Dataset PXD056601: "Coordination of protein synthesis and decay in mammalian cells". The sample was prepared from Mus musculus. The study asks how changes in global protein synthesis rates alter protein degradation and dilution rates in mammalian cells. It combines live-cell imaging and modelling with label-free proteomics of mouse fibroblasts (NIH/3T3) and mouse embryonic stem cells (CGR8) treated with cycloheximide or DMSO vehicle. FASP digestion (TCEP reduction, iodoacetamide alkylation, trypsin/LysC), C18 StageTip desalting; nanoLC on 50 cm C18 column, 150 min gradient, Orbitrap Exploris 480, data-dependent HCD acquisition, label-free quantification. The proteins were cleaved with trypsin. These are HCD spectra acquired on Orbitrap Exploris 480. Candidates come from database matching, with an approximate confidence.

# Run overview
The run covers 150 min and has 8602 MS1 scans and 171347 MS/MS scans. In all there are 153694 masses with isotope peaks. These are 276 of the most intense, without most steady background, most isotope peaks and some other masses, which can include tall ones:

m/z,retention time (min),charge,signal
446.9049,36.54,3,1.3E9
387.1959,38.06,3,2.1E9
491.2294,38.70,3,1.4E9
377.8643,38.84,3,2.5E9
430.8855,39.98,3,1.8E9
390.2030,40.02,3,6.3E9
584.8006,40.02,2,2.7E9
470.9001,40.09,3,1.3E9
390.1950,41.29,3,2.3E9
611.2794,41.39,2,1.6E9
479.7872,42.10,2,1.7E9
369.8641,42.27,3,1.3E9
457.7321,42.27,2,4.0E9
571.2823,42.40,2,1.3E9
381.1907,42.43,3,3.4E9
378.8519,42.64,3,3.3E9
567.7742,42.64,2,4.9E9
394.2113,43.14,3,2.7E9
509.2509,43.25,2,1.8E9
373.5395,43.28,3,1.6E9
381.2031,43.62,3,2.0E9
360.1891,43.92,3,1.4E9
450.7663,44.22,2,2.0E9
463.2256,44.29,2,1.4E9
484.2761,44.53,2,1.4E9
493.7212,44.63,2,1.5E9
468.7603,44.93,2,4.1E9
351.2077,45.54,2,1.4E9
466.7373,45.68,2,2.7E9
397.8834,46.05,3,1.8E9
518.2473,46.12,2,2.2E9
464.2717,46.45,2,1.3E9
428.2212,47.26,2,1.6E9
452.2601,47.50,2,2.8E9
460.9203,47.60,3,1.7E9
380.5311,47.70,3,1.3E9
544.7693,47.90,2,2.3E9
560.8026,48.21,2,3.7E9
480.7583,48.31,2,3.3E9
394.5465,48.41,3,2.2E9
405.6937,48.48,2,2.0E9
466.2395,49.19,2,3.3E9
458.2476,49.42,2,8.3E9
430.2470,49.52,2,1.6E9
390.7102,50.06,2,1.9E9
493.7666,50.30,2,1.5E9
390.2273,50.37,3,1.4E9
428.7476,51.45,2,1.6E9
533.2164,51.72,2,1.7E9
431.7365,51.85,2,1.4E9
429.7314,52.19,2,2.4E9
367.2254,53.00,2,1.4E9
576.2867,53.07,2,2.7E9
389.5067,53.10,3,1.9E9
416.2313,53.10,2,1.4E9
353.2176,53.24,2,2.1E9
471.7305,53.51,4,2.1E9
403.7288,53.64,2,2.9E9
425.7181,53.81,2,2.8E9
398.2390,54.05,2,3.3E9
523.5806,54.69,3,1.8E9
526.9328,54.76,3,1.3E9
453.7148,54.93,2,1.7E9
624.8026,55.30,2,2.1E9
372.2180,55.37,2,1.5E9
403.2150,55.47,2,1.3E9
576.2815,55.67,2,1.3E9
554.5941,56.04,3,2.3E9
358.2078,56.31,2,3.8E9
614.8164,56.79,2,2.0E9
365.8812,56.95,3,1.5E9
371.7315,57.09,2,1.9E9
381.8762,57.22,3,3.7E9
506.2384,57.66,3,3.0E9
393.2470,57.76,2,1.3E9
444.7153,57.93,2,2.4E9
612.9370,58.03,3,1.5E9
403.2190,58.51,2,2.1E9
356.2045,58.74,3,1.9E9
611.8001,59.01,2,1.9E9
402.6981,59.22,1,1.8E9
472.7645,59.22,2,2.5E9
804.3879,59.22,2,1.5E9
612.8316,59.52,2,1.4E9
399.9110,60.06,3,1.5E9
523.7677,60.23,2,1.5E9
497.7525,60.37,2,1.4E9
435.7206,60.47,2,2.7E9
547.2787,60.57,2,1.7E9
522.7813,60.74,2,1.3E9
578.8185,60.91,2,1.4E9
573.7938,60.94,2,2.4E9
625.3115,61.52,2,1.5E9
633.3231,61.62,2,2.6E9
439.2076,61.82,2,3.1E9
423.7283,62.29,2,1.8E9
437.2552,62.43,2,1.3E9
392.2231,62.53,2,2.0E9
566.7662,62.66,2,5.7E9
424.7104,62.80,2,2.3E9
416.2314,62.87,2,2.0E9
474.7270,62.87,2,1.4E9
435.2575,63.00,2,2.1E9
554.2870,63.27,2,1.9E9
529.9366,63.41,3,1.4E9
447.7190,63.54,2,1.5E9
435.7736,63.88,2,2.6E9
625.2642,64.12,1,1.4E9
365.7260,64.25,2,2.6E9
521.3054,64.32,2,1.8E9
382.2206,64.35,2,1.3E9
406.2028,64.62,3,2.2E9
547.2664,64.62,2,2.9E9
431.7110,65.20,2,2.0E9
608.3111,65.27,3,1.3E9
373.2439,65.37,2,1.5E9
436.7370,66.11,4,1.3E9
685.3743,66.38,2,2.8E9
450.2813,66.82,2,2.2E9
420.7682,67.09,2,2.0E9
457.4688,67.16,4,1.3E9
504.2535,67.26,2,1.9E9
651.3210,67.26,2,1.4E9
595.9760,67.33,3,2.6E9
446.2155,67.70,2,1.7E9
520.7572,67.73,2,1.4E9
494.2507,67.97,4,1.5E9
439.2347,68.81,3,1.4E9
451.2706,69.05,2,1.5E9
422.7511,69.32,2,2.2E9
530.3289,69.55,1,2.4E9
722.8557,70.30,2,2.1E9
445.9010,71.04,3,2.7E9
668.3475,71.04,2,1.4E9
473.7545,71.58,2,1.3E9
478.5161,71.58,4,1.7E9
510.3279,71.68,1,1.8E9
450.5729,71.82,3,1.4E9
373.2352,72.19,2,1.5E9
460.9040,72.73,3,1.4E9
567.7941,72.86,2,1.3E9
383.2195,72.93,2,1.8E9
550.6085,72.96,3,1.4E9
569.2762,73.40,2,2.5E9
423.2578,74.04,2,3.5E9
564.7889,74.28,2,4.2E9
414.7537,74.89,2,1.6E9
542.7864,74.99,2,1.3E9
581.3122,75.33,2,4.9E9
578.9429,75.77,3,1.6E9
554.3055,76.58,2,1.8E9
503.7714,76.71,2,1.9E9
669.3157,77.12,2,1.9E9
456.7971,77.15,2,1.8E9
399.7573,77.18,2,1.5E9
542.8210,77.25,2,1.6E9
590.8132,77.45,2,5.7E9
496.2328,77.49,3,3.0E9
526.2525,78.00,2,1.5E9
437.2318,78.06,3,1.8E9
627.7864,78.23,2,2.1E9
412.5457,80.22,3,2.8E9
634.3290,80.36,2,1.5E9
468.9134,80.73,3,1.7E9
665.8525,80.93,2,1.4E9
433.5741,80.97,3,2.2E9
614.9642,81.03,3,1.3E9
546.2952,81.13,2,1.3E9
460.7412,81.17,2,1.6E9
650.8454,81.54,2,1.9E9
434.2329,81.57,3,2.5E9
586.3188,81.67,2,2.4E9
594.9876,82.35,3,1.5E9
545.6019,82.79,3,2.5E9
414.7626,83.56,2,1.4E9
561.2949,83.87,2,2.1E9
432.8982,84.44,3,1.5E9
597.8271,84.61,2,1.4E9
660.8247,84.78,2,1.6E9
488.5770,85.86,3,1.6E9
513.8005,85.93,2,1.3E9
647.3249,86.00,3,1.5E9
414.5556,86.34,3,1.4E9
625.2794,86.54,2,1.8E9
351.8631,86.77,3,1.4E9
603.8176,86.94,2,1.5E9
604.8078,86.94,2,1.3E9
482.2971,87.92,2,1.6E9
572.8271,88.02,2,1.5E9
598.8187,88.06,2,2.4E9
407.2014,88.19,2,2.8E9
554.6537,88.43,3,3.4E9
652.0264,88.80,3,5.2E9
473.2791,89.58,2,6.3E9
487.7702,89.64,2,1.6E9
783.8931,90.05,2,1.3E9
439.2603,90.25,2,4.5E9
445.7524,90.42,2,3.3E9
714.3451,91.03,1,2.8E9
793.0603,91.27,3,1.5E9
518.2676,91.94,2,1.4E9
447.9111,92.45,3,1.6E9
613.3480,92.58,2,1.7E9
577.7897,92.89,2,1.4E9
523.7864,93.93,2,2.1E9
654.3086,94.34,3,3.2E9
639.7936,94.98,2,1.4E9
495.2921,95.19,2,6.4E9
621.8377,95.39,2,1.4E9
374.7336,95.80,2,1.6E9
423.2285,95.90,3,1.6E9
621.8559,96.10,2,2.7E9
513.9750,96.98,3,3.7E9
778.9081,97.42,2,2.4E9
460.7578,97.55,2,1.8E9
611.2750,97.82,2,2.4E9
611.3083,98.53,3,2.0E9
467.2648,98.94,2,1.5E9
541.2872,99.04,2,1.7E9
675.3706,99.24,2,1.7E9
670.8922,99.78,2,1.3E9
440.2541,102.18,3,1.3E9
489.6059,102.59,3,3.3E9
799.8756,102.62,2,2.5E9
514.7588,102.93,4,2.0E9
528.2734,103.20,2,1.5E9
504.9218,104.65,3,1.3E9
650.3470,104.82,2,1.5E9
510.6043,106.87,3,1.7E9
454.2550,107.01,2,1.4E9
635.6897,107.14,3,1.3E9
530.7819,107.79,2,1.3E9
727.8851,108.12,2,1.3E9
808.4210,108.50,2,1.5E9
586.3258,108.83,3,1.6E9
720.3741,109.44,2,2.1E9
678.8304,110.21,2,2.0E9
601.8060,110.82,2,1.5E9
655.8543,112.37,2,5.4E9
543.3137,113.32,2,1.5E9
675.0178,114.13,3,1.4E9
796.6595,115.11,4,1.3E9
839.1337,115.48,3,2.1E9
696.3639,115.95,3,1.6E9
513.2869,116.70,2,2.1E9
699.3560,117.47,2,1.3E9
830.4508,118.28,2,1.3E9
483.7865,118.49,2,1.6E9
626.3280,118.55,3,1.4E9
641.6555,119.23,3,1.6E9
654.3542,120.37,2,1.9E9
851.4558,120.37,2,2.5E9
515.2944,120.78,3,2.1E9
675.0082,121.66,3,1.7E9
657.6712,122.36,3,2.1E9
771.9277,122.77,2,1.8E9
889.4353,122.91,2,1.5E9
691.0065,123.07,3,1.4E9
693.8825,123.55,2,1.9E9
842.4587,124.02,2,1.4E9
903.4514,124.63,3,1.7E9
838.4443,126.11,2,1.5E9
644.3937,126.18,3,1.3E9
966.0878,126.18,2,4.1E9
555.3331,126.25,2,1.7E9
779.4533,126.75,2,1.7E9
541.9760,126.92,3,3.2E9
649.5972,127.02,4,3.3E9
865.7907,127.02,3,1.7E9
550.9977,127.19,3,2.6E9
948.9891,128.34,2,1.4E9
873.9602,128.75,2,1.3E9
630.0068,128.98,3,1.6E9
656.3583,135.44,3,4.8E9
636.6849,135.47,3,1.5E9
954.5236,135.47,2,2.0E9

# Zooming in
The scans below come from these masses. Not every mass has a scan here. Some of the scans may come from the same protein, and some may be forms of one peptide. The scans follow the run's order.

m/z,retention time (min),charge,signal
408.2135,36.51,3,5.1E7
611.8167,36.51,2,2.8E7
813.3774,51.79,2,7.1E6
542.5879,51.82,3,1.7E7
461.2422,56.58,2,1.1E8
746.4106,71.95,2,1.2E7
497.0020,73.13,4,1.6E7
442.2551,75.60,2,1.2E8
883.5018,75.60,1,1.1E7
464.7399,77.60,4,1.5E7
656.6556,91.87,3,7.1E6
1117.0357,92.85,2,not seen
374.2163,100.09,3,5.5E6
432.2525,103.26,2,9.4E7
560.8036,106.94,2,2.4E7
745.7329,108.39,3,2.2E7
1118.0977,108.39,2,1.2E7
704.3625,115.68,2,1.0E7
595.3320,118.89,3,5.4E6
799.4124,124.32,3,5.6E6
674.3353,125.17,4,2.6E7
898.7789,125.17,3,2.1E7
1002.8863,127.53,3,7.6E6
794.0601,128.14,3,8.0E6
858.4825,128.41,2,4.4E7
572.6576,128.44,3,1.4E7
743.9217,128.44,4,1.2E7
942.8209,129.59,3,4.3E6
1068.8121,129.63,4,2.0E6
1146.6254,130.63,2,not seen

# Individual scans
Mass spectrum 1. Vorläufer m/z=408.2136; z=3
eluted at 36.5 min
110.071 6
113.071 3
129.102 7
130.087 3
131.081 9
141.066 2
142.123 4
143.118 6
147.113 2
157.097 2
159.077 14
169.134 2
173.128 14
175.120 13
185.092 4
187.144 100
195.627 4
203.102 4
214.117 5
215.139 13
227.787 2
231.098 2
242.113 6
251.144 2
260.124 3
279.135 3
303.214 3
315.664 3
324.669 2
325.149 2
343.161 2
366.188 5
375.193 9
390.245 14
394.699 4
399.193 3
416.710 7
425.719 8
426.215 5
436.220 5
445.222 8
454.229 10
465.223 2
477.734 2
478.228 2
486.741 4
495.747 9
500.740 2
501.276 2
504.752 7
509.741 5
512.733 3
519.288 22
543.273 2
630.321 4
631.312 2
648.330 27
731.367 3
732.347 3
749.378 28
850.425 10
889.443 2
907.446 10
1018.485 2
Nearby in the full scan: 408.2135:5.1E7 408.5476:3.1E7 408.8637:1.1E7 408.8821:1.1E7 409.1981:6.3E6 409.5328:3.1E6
Ions assigned: 131.081 is int(TG-CO), 141.066 is int(TG-H2O), 159.077 is int(TG), 175.120 is y1, 185.092 is int(TT-H2O), 187.144 is a2, 195.627 is y3^2, 203.102 is int(TT), 215.139 is b2, 231.098 is int(TE), 242.113 is int(TGT-H2O), 251.144 is y4-H2O^2, 260.124 is int(TGT), 303.214 is y2, 315.664 is y5-H2O^2, 324.669 is y5^2, 366.188 is y6-H2O^2, 375.193 is y6^2, 390.245 is y3, 416.710 is y7-H2O^2, 425.719 is y7^2, 445.222 is y8-H2O^2, 454.229 is y8^2, 495.747 is y9-H2O^2, 501.276 is y4-H2O, 504.752 is y9^2, 519.288 is y4, 630.321 is y5-H2O, 648.330 is y5, 731.367 is y6-H2O, 732.347 is y6-NH3, 749.378 is y6, 850.425 is y7, 889.443 is y8-H2O, 907.446 is y8
Proposed sequence: TLTGTTEESKR
How sure: very strong, 99%

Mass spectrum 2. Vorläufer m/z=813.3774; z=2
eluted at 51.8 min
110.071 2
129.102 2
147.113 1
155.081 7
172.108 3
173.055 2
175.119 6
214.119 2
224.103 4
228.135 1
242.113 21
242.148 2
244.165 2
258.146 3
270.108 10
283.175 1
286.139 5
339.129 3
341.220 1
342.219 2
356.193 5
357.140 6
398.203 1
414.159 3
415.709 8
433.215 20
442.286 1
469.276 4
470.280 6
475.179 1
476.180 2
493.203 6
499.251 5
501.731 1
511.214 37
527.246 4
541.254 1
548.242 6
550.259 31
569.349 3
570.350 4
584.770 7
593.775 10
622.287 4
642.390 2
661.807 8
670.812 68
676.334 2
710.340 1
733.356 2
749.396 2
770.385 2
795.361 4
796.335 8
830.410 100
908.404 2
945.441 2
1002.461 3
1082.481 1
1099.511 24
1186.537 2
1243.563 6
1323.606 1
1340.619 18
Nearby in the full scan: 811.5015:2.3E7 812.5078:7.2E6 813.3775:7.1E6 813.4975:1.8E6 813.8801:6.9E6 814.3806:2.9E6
Ions assigned: 155.081 is int(PG), 173.055 is b2, 175.119 is y1, 224.103 is int(PGS-H2O), 242.113 is int(PGS), 258.146 is a3, 270.108 is int(PGD), 283.175 is int(PGK), 286.139 is b3, 357.140 is int(SPGD), 398.203 is int(DPGK), 415.709 is y9^2, 433.215 is y5, 499.251 is a6, 501.731 is y11^2, 511.214 is int(PGSPGD), 527.246 is b6, 541.254 is y12-H2O^2, 548.242 is y6, 550.259 is y12^2, 584.770 is y13-H2O^2, 593.775 is y13^2, 622.287 is y14^2, 661.807 is y15-H2O^2, 670.812 is y15^2, 676.334 is y7, 733.356 is y8, 830.410 is y9, 945.441 is y10, 1002.461 is y11, 1082.481 is y12-NH3, 1099.511 is y12, 1186.537 is y13, 1243.563 is y14, 1340.619 is y15
Proposed sequence: DGIPGSPGDPGKDGGSGR
How sure: very strong, 99%

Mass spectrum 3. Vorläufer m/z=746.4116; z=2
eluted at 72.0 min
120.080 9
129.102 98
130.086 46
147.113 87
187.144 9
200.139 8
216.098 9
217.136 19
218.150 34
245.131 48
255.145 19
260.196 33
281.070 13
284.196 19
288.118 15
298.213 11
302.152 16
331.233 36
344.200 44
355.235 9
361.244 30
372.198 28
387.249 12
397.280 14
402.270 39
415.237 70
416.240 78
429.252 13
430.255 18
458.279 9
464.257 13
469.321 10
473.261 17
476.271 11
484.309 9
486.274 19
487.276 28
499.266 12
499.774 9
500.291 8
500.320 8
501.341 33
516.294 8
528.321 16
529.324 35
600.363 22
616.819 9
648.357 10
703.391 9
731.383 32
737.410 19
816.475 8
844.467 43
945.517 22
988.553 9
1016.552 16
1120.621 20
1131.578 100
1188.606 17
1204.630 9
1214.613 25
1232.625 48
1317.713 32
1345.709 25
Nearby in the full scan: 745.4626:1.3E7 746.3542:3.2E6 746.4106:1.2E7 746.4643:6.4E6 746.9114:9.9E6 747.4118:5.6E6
Ions assigned: 129.102 is y1-H2O, 130.086 is y1-NH3, 147.113 is y1, 216.098 is b2, 260.196 is y2, 288.118 is int(TAD), 344.200 is a3, 361.244 is y3, 372.198 is b3, 464.257 is b8-H2O^2, 473.261 is b8^2, 476.271 is y4, 499.774 is b9-H2O^2, 516.294 is int(RPYV), 616.819 is b11^2, 648.357 is y6, 703.391 is a6, 731.383 is b6, 737.410 is p-H2O^2, 816.475 is a7, 844.467 is b7, 945.517 is b8, 988.553 is a9, 1016.552 is b9, 1120.621 is y10, 1131.578 is b10, 1204.630 is a11, 1214.613 is b11-H2O, 1232.625 is b11, 1317.713 is a12, 1345.709 is b12
Proposed sequence: SQRPYVLTADTLK
How sure: very strong, 99%

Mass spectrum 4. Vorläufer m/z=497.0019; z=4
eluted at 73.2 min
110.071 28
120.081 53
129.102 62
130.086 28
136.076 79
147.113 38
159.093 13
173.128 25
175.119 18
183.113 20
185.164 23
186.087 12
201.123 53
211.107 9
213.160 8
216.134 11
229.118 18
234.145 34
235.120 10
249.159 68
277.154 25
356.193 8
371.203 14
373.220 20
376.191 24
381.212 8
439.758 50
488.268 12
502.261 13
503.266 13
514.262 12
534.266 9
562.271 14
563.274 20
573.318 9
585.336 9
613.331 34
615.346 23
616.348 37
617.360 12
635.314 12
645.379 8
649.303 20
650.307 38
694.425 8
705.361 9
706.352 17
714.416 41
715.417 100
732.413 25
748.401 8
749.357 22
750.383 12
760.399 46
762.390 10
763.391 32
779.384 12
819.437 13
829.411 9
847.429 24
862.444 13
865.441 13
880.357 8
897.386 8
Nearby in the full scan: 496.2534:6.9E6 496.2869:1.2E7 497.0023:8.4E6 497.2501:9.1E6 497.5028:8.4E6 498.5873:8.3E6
Ions assigned: 110.071 is immonium H, 120.081 is immonium F, 129.102 is y1-H2O, 130.086 is y1-NH3, 136.076 is immonium Y, 147.113 is y1, 211.107 is b2-NH3, 216.134 is y2-H2O, 234.145 is y2, 371.203 is y3, 488.268 is y8^2, 534.266 is y4, 635.314 is y5, 749.357 is y6, 862.444 is y7
Proposed sequence: LNGNPHTEFLLNTYHSK
How sure: very strong, 99%
Apparently also in the isolation window: DLREVFSK, charge 2, m/z 497.27; its peaks: 229.118 is b2, 381.212 is y3, 514.262 is b4, 613.331 is b5, 760.399 is b6, 847.429 is b7

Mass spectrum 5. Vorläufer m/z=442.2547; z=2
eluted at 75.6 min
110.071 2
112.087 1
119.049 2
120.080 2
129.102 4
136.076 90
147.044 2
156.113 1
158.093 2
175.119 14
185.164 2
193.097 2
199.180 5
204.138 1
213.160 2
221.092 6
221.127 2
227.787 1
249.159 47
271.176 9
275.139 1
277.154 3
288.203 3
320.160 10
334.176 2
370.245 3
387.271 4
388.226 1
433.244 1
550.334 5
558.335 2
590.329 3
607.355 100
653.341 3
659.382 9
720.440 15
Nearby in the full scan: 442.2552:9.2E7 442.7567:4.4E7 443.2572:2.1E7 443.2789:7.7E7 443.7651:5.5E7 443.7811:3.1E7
Ions assigned: 112.087 is immonium R-NH3, 136.076 is immonium Y, 158.093 is y1-NH3, 175.119 is y1, 185.164 is int(VI-CO), 193.097 is int(GY-CO), 213.160 is int(VI), 221.092 is int(GY), 249.159 is a2, 271.176 is y2-NH3, 277.154 is b2, 288.203 is y2, 320.160 is int(GYV), 334.176 is b3, 370.245 is y3-NH3, 387.271 is y3, 433.244 is int(IGYV), 550.334 is y4, 590.329 is y5-NH3, 607.355 is y5, 720.440 is y6
Proposed sequence: YIGYVIR
How sure: very strong, 99%

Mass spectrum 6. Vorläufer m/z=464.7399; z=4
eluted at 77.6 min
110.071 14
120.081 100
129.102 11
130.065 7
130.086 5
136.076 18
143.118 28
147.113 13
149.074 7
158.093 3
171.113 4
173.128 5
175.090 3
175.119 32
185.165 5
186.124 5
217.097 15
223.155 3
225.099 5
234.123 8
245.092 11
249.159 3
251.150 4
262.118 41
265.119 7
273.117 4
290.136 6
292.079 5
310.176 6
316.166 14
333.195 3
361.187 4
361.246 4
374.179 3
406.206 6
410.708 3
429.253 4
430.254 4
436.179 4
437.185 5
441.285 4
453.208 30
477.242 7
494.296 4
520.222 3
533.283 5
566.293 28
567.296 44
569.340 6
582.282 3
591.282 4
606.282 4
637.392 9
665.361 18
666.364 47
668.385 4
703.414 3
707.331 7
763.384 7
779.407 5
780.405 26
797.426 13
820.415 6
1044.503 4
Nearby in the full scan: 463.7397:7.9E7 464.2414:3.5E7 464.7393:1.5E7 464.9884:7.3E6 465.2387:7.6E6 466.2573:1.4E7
Ions assigned: 110.071 is immonium H, 136.076 is immonium Y, 143.118 is a2, 158.093 is y1-NH3, 171.113 is b2, 175.119 is y1, 406.206 is y4, 410.708 is y8^2, 477.242 is y5, 566.293 is b10-H2O^2, 582.282 is y11-H2O^2, 591.282 is y11^2, 606.282 is y6, 707.331 is y7, 820.415 is y8, 1044.503 is y10
Proposed sequence: GLEYVIHSHLTEASGSR
How sure: strong, 90%
Apparently also in the isolation window: FNVLYDR, charge 2, m/z 463.74; its peaks: 262.118 is b2, 361.187 is b3, 453.208 is y3, 665.361 is y5, 779.407 is y6

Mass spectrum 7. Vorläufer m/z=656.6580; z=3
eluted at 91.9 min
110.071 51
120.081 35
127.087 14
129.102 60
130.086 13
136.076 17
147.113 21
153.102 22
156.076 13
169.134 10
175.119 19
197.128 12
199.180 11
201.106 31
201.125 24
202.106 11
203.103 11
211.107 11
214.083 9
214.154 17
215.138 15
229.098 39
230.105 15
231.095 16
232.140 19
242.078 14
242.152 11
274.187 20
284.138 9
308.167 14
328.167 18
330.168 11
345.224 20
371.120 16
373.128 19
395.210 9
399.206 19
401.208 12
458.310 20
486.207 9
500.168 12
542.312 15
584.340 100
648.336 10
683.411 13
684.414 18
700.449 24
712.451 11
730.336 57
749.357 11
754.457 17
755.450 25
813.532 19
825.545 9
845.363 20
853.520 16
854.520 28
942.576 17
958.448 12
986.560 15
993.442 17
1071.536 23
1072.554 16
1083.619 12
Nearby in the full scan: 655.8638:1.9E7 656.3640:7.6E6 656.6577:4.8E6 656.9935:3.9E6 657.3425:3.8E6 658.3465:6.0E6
Ions assigned: 110.071 is immonium H, 120.081 is immonium F, 129.102 is y1-H2O, 130.086 is y1-NH3, 136.076 is immonium Y, 147.113 is y1, 211.107 is b2, 749.357 is y6, 993.442 is b9
Proposed sequence: LN[Ammonia-loss]GNPHTEFLLNTYHSK
How sure: very weak, 25%
Not ruled out: LNGN[Ammonia-loss]PHTEFLLNTYHSK [very weak, 10%]; none of these [moderate, 65%]

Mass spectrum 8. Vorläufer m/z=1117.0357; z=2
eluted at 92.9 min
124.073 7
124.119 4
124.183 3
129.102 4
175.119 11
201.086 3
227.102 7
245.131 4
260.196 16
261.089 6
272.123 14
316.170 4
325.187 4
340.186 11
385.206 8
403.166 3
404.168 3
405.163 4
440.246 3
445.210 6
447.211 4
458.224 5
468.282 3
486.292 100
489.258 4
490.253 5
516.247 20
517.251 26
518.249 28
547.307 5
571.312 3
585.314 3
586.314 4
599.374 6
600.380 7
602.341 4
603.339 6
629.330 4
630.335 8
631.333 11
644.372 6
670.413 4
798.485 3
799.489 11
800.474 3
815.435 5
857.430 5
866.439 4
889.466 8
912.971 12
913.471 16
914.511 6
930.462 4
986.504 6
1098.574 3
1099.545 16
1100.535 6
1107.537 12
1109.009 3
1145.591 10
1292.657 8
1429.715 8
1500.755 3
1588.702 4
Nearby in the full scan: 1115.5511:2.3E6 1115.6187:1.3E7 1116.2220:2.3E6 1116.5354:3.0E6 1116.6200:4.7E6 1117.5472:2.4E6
Ions assigned: 175.119 is y1, 261.089 is b2, 815.435 is y7, 912.971 is y16^2, 913.471 is y16^2+i, 930.462 is y8, 986.504 is y17^2, 1107.537 is p-H2O^2, 1145.591 is y10, 1292.657 is y11, 1429.715 is y12, 1500.755 is y13
Proposed sequence: MEFPLNAHFSKDEVQNAVR as its M+1 isotope
How sure: moderate, 75%
Not ruled out: MEFPLN[Deamidated]AHFSKDEVQNAVR [very weak, 15%]

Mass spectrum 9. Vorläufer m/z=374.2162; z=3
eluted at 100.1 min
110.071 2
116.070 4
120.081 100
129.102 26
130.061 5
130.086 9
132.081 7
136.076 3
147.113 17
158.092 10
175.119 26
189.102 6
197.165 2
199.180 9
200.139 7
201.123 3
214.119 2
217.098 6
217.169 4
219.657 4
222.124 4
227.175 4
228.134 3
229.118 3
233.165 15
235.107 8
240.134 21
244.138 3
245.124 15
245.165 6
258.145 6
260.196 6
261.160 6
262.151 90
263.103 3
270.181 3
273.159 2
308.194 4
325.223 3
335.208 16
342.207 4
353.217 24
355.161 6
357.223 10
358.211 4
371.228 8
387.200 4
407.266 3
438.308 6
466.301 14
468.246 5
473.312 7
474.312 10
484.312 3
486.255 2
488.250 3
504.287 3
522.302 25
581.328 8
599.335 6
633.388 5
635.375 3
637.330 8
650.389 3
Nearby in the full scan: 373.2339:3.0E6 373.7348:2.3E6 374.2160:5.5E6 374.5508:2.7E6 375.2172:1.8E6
Ions assigned: 120.081 is immonium F, 158.092 is y1-NH3, 175.119 is y1, 199.180 is int(LL-CO), 201.123 is int(LS), 227.175 is int(LL), 229.118 is int(LD), 233.165 is int(FL-CO), 235.107 is int(DF-CO), 240.134 is b2-H2O, 244.138 is y2-H2O, 245.124 is y2-NH3, 258.145 is b2, 261.160 is int(FL), 262.151 is y2, 263.103 is int(DF), 353.217 is b3-H2O, 357.223 is y3-H2O, 358.211 is y3-NH3, 371.228 is b3, 466.301 is b4-H2O, 484.312 is b4, 504.287 is y4-H2O, 522.302 is y4, 581.328 is b5-H2O, 599.335 is b5, 637.330 is y5
Proposed sequence: EKLLDFLSR
How sure: very strong, 99%

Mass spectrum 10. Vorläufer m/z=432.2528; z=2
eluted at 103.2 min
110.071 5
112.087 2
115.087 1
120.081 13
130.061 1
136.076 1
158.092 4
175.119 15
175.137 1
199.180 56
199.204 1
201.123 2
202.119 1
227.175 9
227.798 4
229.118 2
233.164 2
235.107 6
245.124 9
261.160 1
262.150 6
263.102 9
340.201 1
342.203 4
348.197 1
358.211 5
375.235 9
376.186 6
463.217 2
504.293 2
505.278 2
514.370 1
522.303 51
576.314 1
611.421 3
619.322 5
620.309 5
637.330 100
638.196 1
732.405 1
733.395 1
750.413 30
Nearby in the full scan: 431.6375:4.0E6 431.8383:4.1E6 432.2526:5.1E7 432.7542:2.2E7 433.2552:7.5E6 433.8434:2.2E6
Relative to scan 9, the neutral mass is about 257.14 Da lighter. Recurring here: scan 9's y1, y2, y4 and y5. Moved by the same mass: scan 9's b4 to 227.175 (b2 here), b5 to 342.203 (b3 here).
Ions assigned: 112.087 is immonium R-NH3, 120.081 is immonium F, 158.092 is y1-NH3, 175.119 is y1, 199.180 is a2, 201.123 is int(LS), 227.175 is b2, 229.118 is int(LD), 233.164 is int(FL-CO), 235.107 is int(DF-CO), 245.124 is y2-NH3, 261.160 is int(FL), 262.150 is y2, 263.102 is int(DF), 342.203 is b3, 358.211 is y3-NH3, 375.235 is y3, 376.186 is int(LDF), 463.217 is int(DFLS), 504.293 is y4-H2O, 505.278 is y4-NH3, 522.303 is y4, 619.322 is y5-H2O, 620.309 is y5-NH3, 637.330 is y5, 732.405 is y6-H2O, 750.413 is y6
Proposed sequence: LLDFLSR
How sure: very strong, 99%

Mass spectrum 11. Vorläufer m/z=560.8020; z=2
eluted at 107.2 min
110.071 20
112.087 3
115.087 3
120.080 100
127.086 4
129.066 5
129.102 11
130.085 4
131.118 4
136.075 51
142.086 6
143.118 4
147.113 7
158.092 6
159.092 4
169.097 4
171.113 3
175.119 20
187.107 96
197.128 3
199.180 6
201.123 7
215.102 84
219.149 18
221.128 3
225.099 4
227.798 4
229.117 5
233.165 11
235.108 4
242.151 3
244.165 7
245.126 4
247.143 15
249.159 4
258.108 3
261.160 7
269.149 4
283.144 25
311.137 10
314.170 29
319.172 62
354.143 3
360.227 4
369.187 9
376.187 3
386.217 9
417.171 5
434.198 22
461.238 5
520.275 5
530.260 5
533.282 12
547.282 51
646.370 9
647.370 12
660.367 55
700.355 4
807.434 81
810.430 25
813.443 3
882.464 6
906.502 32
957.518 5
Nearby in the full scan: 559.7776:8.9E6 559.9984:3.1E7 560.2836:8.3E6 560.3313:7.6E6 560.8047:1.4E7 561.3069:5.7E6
Ions assigned: 112.087 is immonium R-NH3, 120.080 is immonium F, 158.092 is y1-NH3, 175.119 is y1, 187.107 is a2, 201.123 is int(ID-CO), 215.102 is b2, 219.149 is int(VF-CO), 229.117 is int(ID), 233.165 is int(FL-CO), 245.126 is y2-NH3, 247.143 is int(VF), 261.160 is int(FL), 314.170 is b3, 319.172 is y3, 360.227 is int(VFL), 417.171 is y4-NH3, 434.198 is y4, 461.238 is b4, 530.260 is y5-NH3, 547.282 is y5, 660.367 is y6, 807.434 is y7, 906.502 is y8
Proposed sequence: DVVFLIDGSR
How sure: very strong, 99%

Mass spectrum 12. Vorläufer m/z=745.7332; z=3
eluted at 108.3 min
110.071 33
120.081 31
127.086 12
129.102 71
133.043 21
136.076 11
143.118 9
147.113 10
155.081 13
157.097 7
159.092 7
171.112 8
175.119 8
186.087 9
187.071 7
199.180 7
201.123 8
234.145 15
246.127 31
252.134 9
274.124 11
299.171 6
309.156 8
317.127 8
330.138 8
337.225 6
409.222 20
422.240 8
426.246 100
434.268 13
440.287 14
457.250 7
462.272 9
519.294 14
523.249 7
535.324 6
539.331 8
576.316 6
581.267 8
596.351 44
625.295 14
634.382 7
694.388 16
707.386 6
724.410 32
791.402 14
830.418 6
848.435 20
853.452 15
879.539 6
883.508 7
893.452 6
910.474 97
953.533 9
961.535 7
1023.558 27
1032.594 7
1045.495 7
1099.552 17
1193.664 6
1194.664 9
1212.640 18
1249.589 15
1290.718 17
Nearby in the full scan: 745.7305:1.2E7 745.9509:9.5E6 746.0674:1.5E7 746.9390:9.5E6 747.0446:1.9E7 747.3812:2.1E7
Ions assigned: 127.086 is int(GP-CO), 143.118 is int(IG-CO), 155.081 is int(GP), 171.112 is int(IG), 175.119 is y1, 186.087 is int(QG), 187.071 is int(GE), 252.134 is int(GPP), 299.171 is int(QGI), 309.156 is int(GPPG), 330.138 is b4, 409.222 is y4-NH3, 422.240 is int(PGPIG), 426.246 is y4, 462.272 is int(PPGPI), 519.294 is int(PPGPIG), 535.324 is int(PPGLIG), 539.331 is y5, 581.267 is b7, 596.351 is y6, 694.388 is y14^2, 707.386 is y7-NH3, 724.410 is y7, 791.402 is b9, 830.418 is b10-H2O, 853.452 is y8, 893.452 is y9-NH3, 910.474 is y9, 953.533 is y20^2, 1023.558 is y10, 1099.552 is b13, 1193.664 is y12, 1212.640 is b14, 1290.718 is y13
Proposed sequence: GSQGPPGPIGPPGLIGEQGIPGPR
How sure: very strong, 99%

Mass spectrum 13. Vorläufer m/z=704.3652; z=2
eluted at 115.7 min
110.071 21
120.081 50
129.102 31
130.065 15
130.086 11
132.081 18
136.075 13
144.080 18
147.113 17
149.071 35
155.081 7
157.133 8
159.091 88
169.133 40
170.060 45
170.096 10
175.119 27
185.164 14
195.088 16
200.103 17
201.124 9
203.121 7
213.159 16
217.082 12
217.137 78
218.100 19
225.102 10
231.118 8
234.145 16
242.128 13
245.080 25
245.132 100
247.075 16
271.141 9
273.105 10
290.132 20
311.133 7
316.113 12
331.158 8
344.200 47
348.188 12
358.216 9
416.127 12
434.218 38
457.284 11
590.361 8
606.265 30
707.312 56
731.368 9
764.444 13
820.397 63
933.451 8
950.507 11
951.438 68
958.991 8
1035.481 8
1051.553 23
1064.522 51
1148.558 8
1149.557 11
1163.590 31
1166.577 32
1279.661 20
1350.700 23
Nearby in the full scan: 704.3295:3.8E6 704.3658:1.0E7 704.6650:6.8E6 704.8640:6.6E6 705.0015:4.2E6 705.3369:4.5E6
Ions assigned: 175.119 is y1, 217.137 is a2, 245.132 is b2, 344.200 is b3, 358.216 is int(LML), 434.218 is y3, 457.284 is b4, 606.265 is y5, 707.312 is y6, 820.397 is y7, 951.438 is y8, 1064.522 is y9, 1163.590 is y10
Proposed sequence: IMVLMLTGDMQR
How sure: strong, 90%
Apparently also in the isolation window: WMDEAQALDTADRFINSK, charge 3, m/z 704.33; its peaks: 147.113 is y1, 234.145 is y2, 348.188 is y3, 764.444 is y6, 950.507 is y8, 1051.553 is y9, 1166.577 is y10, 1279.661 is y11, 1350.700 is y12

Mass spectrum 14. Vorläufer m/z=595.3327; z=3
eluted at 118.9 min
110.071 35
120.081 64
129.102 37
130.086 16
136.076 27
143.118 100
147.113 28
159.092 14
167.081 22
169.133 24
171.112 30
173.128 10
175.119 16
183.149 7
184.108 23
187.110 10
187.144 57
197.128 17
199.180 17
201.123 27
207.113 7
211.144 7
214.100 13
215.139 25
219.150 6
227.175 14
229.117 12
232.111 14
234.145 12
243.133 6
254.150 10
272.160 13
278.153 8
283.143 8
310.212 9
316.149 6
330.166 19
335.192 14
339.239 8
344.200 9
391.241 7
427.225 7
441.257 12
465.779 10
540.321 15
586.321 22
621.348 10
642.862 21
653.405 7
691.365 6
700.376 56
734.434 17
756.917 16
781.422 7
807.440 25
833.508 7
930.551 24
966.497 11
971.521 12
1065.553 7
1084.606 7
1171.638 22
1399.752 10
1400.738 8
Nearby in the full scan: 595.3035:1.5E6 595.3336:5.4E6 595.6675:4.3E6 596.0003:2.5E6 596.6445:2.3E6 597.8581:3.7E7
Ions assigned: 129.102 is y1-H2O, 130.086 is y1-NH3, 147.113 is y1, 159.092 is y3-H2O^2, 234.145 is y2, 254.150 is b3-H2O, 272.160 is b3, 335.192 is y3, 642.862 is y12^2, 691.365 is y13-H2O^2, 756.917 is y14^2, 1084.606 is y10, 1399.752 is y13
Proposed sequence: SALLDSIQN[Ammonia-loss]LQVALTSK
How sure: very weak, 15%
Not ruled out: SALLDSIQ[Ammonia-loss]NLQVALTSK [very weak, 10%]; SALLDSIQNLQ[Ammonia-loss]VALTSK [very weak, 10%]; none of these [moderate, 65%]

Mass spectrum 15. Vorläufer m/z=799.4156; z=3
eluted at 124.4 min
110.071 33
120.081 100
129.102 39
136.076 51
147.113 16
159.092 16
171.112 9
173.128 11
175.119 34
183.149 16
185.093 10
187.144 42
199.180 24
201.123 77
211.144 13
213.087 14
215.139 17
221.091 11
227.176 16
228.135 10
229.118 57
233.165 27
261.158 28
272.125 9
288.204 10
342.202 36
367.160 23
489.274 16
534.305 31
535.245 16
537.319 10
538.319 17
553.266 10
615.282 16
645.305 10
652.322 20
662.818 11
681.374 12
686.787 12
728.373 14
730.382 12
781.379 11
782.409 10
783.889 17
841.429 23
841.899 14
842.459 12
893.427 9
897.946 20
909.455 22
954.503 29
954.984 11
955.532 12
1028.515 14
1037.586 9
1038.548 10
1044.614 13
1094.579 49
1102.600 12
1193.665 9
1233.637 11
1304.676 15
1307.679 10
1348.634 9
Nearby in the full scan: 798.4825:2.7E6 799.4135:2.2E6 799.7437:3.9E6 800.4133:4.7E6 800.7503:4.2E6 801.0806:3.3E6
Ions assigned: 120.081 is immonium F, 136.076 is immonium Y, 175.119 is y1, 199.180 is int(II-CO), 201.123 is a2, 227.176 is int(II), 229.118 is b2, 233.165 is int(IF-CO), 261.158 is int(IF), 342.202 is b3, 489.274 is b4, 534.305 is y4, 681.374 is y5, 783.889 is y14^2, 897.946 is y16^2, 909.455 is y7, 1094.579 is y9, 1193.665 is y10, 1307.679 is y11
Proposed sequence: DIIFLLDGSDNVGKNNFPYVR
How sure: very strong, 99%

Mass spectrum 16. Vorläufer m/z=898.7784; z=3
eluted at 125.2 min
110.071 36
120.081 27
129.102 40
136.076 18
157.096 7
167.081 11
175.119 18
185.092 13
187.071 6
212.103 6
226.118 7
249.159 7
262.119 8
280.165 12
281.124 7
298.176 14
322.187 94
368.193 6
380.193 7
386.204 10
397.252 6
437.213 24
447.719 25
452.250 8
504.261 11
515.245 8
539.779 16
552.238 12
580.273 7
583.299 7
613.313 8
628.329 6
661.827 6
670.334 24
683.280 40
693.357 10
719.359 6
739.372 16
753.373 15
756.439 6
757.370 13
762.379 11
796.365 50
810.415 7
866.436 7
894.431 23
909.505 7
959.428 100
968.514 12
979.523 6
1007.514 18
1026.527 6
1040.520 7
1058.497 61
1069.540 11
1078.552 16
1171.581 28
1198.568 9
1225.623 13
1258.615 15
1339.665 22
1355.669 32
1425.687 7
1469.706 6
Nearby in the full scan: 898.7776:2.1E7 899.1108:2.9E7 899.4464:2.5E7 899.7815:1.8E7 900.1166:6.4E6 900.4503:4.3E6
Ions assigned: 110.071 is immonium H, 120.081 is immonium F, 136.076 is immonium Y, 175.119 is y1, 185.092 is b4-NH3^2, 187.071 is b2, 212.103 is int(NP), 262.119 is int(FN), 280.165 is int(PSL-H2O), 298.176 is int(PSL), 322.187 is y2, 368.193 is b4-H2O, 380.193 is int(LEH), 386.204 is b4, 437.213 is y3, 447.719 is b8^2, 504.261 is b9^2, 515.245 is b5, 539.779 is b10^2, 552.238 is y4, 613.313 is b11^2, 628.329 is b6, 661.827 is b12-NH3^2, 670.334 is b12^2, 683.280 is y5, 753.373 is b14-H2O^2, 757.370 is b7, 762.379 is b14^2, 796.365 is y6, 866.436 is a8, 894.431 is b8, 959.428 is y7, 979.523 is a9, 1007.514 is b9, 1058.497 is y8, 1078.552 is b10, 1171.581 is y9, 1225.623 is b11, 1258.615 is y10, 1339.665 is b12, 1355.669 is y11, 1469.706 is y12
Proposed sequence: ADKAELEHIAFNPSLVYLMDDFR
How sure: very strong, 99%

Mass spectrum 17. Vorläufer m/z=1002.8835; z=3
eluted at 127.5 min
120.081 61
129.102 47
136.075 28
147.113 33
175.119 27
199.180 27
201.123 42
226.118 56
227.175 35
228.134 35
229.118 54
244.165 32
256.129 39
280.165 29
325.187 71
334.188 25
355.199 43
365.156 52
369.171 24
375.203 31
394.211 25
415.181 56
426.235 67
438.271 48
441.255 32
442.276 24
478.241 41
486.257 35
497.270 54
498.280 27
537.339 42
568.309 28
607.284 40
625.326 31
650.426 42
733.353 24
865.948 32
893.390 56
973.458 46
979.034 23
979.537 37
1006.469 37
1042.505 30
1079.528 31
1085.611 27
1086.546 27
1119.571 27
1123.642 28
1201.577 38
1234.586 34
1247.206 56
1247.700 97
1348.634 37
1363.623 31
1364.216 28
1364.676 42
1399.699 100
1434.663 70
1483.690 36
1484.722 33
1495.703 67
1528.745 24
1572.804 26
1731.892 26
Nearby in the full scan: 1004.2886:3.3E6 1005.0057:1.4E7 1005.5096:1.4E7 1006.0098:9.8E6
Ions assigned: 129.102 is y1-H2O, 147.113 is y1, 201.123 is a2, 229.118 is b2, 415.181 is b4, 865.948 is y17^2, 979.034 is y19^2, 979.537 is y19^2+i, 1247.206 is y24^2, 1247.700 is y24^2+i, 1572.804 is y15
Proposed sequence: VEEGVPQVLVLISAGPSSDEIRDSVVALK
How sure: strong, 90%

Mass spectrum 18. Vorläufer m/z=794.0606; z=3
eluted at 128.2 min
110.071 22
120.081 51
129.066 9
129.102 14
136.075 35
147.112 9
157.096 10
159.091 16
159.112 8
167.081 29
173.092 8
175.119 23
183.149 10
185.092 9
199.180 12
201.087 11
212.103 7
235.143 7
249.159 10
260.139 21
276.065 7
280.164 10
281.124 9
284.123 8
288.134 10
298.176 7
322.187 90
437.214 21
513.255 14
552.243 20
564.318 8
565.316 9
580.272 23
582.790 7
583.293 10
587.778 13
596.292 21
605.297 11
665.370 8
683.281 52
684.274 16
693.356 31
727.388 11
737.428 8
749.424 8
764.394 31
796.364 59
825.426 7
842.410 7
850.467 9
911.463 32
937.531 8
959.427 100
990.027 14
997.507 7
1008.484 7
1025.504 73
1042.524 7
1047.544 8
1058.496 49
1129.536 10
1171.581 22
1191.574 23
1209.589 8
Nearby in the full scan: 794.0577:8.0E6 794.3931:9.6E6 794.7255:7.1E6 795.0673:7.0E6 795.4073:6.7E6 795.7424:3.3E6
Relative to scan 16, this peptide measures about 314.15 Da lighter. The peaks in common include scan 16's y2, y3, y4, y5, y6, y7, y8 and y9. Shifted by that mass: scan 16's b5 to 201.087 (b2 here), b8 to 580.272 (b5 here), b9 to 693.356 (b6 here), b10 to 764.394 (b7 here), b11 to 911.463 (b8 here).
Ions assigned: 110.071 is immonium H, 120.081 is immonium F, 136.075 is immonium Y, 157.096 is int(PS-CO), 167.081 is int(PS-H2O), 173.092 is a2, 175.119 is y1, 185.092 is int(PS), 201.087 is b2, 212.103 is int(NP), 280.164 is int(PSL-H2O), 298.176 is int(PSL), 322.187 is y2, 437.214 is y3, 513.255 is b9^2, 552.243 is y4, 580.272 is b5, 596.292 is b11-H2O^2, 605.297 is b11^2, 683.281 is y5, 693.356 is b6, 764.394 is b7, 796.364 is y6, 911.463 is b8, 959.427 is y7, 997.507 is a9, 1008.484 is b9-NH3, 1025.504 is b9, 1058.496 is y8, 1171.581 is y9, 1191.574 is b11-H2O, 1209.589 is b11
Proposed sequence: AELEHIAFNPSLVYLMDDFR
How sure: very strong, 99%

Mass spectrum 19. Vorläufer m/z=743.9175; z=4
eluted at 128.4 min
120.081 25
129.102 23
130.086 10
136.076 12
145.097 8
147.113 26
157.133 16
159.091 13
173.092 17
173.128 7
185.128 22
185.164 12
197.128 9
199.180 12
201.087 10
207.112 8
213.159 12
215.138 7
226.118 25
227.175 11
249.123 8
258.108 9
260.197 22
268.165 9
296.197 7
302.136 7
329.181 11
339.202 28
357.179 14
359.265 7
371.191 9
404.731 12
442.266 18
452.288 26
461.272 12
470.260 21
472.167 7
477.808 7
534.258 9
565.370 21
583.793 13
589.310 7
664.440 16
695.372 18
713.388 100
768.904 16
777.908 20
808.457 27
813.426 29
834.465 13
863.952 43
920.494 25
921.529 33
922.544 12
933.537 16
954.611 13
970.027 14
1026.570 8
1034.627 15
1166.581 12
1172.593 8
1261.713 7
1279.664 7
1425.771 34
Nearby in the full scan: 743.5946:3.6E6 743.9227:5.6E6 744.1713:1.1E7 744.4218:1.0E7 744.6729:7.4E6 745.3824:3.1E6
Ions assigned: 129.102 is y1-H2O, 130.086 is y1-NH3, 145.097 is int(TA-CO), 147.113 is y1, 157.133 is a2, 173.092 is int(TA), 185.128 is b2, 185.164 is int(IV-CO), 197.128 is int(VP), 201.087 is int(AE), 213.159 is int(IV), 215.138 is int(LT), 226.118 is int(PQ), 258.108 is int(AEG), 260.197 is y2, 302.136 is int(TAE), 339.202 is int(PQL), 357.179 is int(AEGV), 359.265 is y3, 371.191 is b4, 452.288 is int(PQLL), 470.260 is b5, 472.167 is int(PSGDD), 477.808 is y9^2, 565.370 is int(PQLLI), 664.440 is int(PQLLIV), 695.372 is b7, 713.388 is y14^2, 768.904 is y15-H2O^2, 777.908 is y15^2, 808.457 is b8, 813.426 is y16^2, 863.952 is y17^2, 920.494 is y18^2, 954.611 is y9, 970.027 is y19^2, 1026.570 is y20^2, 1034.627 is b10, 1425.771 is y14
Proposed sequence: IAEGVPQLLIVLTAEPSGDDVRGPSVVLK
How sure: very strong, 99%
Apparently also in the isolation window: LISQIVSSITASLR, charge 2, m/z 744.44; its peaks: 227.175 is b2, 442.266 is b4, 834.465 is y8, 933.537 is y9, 1261.713 is y12

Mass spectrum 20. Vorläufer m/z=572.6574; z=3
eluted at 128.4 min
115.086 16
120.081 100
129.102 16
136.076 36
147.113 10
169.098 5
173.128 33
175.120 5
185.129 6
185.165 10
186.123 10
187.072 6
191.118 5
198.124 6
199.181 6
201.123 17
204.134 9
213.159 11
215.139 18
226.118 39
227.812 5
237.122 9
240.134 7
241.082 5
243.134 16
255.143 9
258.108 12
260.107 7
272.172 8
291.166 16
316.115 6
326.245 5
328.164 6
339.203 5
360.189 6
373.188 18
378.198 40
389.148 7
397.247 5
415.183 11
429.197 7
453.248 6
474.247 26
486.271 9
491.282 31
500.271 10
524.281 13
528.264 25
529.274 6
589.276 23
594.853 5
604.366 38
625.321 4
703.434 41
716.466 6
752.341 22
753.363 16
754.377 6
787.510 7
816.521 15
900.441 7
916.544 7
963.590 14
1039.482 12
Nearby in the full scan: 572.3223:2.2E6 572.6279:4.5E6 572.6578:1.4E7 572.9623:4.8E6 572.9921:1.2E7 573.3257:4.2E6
Ions assigned: 120.081 is immonium F, 129.102 is y1-H2O, 147.113 is y1, 173.128 is int(IS-CO), 185.165 is int(LV-CO), 186.123 is y2-H2O, 187.072 is int(EG), 198.124 is int(PQ-CO), 201.123 is int(IS), 204.134 is y2, 213.159 is int(LV), 215.139 is a2, 226.118 is int(PQ), 243.134 is b2, 291.166 is y3, 316.115 is int(EEG), 326.245 is int(LVL), 360.189 is y4-H2O, 373.188 is int(PQF), 378.198 is y4, 415.183 is int(EEGV), 429.197 is b4, 486.271 is int(PQFL), 491.282 is y5, 500.271 is a5, 528.264 is b5, 594.853 is y11^2, 604.366 is y6, 625.321 is b6, 703.434 is y7, 816.521 is y8, 900.441 is b8, 963.590 is y9
Proposed sequence: IEEGVPQFLVLISSGK
How sure: very strong, 99%

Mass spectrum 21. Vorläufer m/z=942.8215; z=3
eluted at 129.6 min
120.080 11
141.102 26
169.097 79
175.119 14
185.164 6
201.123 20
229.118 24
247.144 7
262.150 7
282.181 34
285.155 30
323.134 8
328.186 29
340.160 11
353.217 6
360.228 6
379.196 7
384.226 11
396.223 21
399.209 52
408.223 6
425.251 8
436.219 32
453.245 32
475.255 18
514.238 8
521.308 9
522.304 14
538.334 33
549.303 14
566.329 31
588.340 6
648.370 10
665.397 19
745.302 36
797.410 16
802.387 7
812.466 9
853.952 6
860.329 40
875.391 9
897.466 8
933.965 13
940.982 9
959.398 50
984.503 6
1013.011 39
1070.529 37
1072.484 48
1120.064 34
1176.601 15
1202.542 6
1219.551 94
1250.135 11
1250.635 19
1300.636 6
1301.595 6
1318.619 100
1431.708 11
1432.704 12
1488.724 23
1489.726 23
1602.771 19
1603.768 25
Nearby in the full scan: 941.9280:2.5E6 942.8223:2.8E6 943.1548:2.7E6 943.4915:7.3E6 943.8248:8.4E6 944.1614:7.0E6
Ions assigned: 120.080 is immonium F, 175.119 is y1, 201.123 is a2, 229.118 is b2, 328.186 is b3, 360.228 is int(IVF), 475.255 is b4, 522.304 is y4, 588.340 is b5, 797.410 is y14^2, 853.952 is y15^2, 897.466 is y16^2, 940.982 is y17^2, 984.503 is y18^2, 1013.011 is y19^2, 1070.529 is y20^2, 1120.064 is y21^2, 1176.601 is y22^2, 1250.135 is y23^2, 1250.635 is y23^2+i
Proposed sequence: DIVFLVDGSSSLGPSNFNAIRDFVTR
How sure: very strong, 99%

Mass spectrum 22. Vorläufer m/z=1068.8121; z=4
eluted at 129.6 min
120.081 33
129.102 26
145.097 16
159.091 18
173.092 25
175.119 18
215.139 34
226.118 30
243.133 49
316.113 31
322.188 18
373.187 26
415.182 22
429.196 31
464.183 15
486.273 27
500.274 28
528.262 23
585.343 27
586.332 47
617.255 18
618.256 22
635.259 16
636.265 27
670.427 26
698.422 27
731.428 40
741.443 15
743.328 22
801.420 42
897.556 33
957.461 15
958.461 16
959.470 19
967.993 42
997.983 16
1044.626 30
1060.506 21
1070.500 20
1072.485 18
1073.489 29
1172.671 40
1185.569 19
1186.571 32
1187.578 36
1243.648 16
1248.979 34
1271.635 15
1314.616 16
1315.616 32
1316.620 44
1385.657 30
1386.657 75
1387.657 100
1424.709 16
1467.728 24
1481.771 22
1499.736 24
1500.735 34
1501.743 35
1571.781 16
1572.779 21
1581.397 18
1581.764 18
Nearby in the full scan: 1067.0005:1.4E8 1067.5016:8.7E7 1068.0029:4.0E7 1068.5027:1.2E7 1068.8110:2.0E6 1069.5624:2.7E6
Against scan 20, this peptide measures about 2556.27 Da heavier. Shared peaks include that scan's b2, b4 and b5.
Ions assigned: 120.081 is immonium F, 175.119 is y1, 215.139 is a2, 243.133 is b2, 316.113 is int(EEG), 373.187 is int(PQF), 415.182 is int(EEGV), 429.196 is b4, 486.273 is int(PQFL), 528.262 is b5, 670.427 is y6, 698.422 is y13-H2O^2, 897.556 is y9, 1044.626 is y10, 1172.671 is y11, 1248.979 is y35^3, 1271.635 is b36^3, 1467.728 is y28^2
Proposed sequence: IEEGVPQFLVLISSGKSDDEVDDSAVELKQFGVAPLTIAR
How sure: strong, 90%

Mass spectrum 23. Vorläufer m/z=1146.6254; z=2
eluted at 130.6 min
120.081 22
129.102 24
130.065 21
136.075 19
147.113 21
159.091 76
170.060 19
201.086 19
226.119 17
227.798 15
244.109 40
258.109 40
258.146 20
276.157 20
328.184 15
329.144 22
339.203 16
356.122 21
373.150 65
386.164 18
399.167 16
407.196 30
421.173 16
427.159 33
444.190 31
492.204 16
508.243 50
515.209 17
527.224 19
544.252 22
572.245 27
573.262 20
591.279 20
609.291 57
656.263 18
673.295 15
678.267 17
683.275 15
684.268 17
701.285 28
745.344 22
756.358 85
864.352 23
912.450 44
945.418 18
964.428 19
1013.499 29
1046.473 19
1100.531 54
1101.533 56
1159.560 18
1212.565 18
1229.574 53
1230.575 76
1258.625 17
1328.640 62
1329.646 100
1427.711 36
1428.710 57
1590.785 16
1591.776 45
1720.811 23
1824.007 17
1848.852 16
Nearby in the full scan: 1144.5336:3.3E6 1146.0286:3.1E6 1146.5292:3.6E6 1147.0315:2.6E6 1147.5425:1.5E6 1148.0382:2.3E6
Ions assigned: 745.344 is y7, 945.418 is y9, 1046.473 is y10, 1159.560 is y11, 1258.625 is y12
Proposed sequence: IAEGVPQLLIVLTAEPSGDDVR
How sure: weak, 60%
Not ruled out: KPSSPGPAAAVLEEQRRELEK [very weak, 10%]; none of these [very weak, 30%]
Apparently also in the isolation window: WGEAGAEYVVESTGVFTTMEK, charge 2, m/z 1146.03; its peaks: 147.113 is y1, 244.109 is b2, 276.157 is y2, 373.150 is b3, 407.196 is y3, 444.190 is b4, 508.243 is y4, 572.245 is b6, 609.291 is y5, 701.285 is b7, 756.358 is y6, 864.352 is b8, 912.450 is y8, 1013.499 is y9, 1100.531 is y10, 1229.574 is y11, 1328.640 is y12, 1427.711 is y13

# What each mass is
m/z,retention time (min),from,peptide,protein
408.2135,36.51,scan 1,TLTGTTEESKR,a variant or close relative of Col6a3
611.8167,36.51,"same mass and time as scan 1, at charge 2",TLTGTTEESKR,a variant or close relative of Col6a3
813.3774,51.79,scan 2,DGIPGSPGDPGKDGGSGR,Col6a3
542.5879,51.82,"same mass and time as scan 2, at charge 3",DGIPGSPGDPGKDGGSGR,Col6a3
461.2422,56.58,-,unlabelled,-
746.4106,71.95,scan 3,SQRPYVLTADTLK,Col6a3
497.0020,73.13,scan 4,LNGNPHTEFLLNTYHSK,Col6a3
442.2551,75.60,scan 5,YIGYVIR,Col6a3
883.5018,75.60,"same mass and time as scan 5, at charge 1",YIGYVIR,Col6a3
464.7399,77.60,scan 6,GLEYVIHSHLTEASGSR,Col6a3
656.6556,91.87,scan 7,LN[Ammonia-loss]GNPHTEFLLNTYHSK (only a guess),"Col6a3, if the peptide is right"
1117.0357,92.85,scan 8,MEFPLNAHFSKDEVQNAVR as its M+1 isotope (uncertain),Col6a3
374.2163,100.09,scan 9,EKLLDFLSR,Col6a3
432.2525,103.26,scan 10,LLDFLSR,Col6a3 (or a close relative)
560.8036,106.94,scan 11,DVVFLIDGSR,Col6a3
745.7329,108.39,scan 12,GSQGPPGPIGPPGLIGEQGIPGPR,Col6a3
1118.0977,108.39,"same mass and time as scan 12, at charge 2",GSQGPPGPIGPPGLIGEQGIPGPR,Col6a3
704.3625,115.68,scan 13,IMVLMLTGDMQR,Col6a3
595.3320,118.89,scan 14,SALLDSIQN[Ammonia-loss]LQVALTSK (only a guess),"Col6a3, if the peptide is right"
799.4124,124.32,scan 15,DIIFLLDGSDNVGKNNFPYVR,Col6a3
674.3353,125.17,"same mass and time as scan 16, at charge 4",ADKAELEHIAFNPSLVYLMDDFR,Col6a3
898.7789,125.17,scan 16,ADKAELEHIAFNPSLVYLMDDFR,Col6a3
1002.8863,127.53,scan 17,VEEGVPQVLVLISAGPSSDEIRDSVVALK,Col6a3
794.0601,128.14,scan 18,AELEHIAFNPSLVYLMDDFR,Col6a3
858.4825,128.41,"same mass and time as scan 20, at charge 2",IEEGVPQFLVLISSGK,Col6a3
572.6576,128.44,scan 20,IEEGVPQFLVLISSGK,Col6a3
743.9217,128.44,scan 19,IAEGVPQLLIVLTAEPSGDDVRGPSVVLK,Col6a3
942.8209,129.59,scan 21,DIVFLVDGSSSLGPSNFNAIRDFVTR,Col6a3
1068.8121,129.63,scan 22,IEEGVPQFLVLISSGKSDDEVDDSAVELKQFGVAPLTIAR,Col6a3
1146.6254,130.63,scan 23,IAEGVPQLLIVLTAEPSGDDVR (uncertain),"Col6a3, if the peptide is right"

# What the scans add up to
- Scans 1, 2, 3, 4, 5, 6, 8, 9, 10, 11, 12, 13, 15, 16, 17, 18, 19, 20, 21 and 22: 20 peptides of Collagen alpha-3(VI) chain (Col6a3, E9PWQ3) or of its close relatives. Scans 7, 14 and 23 may belong here too.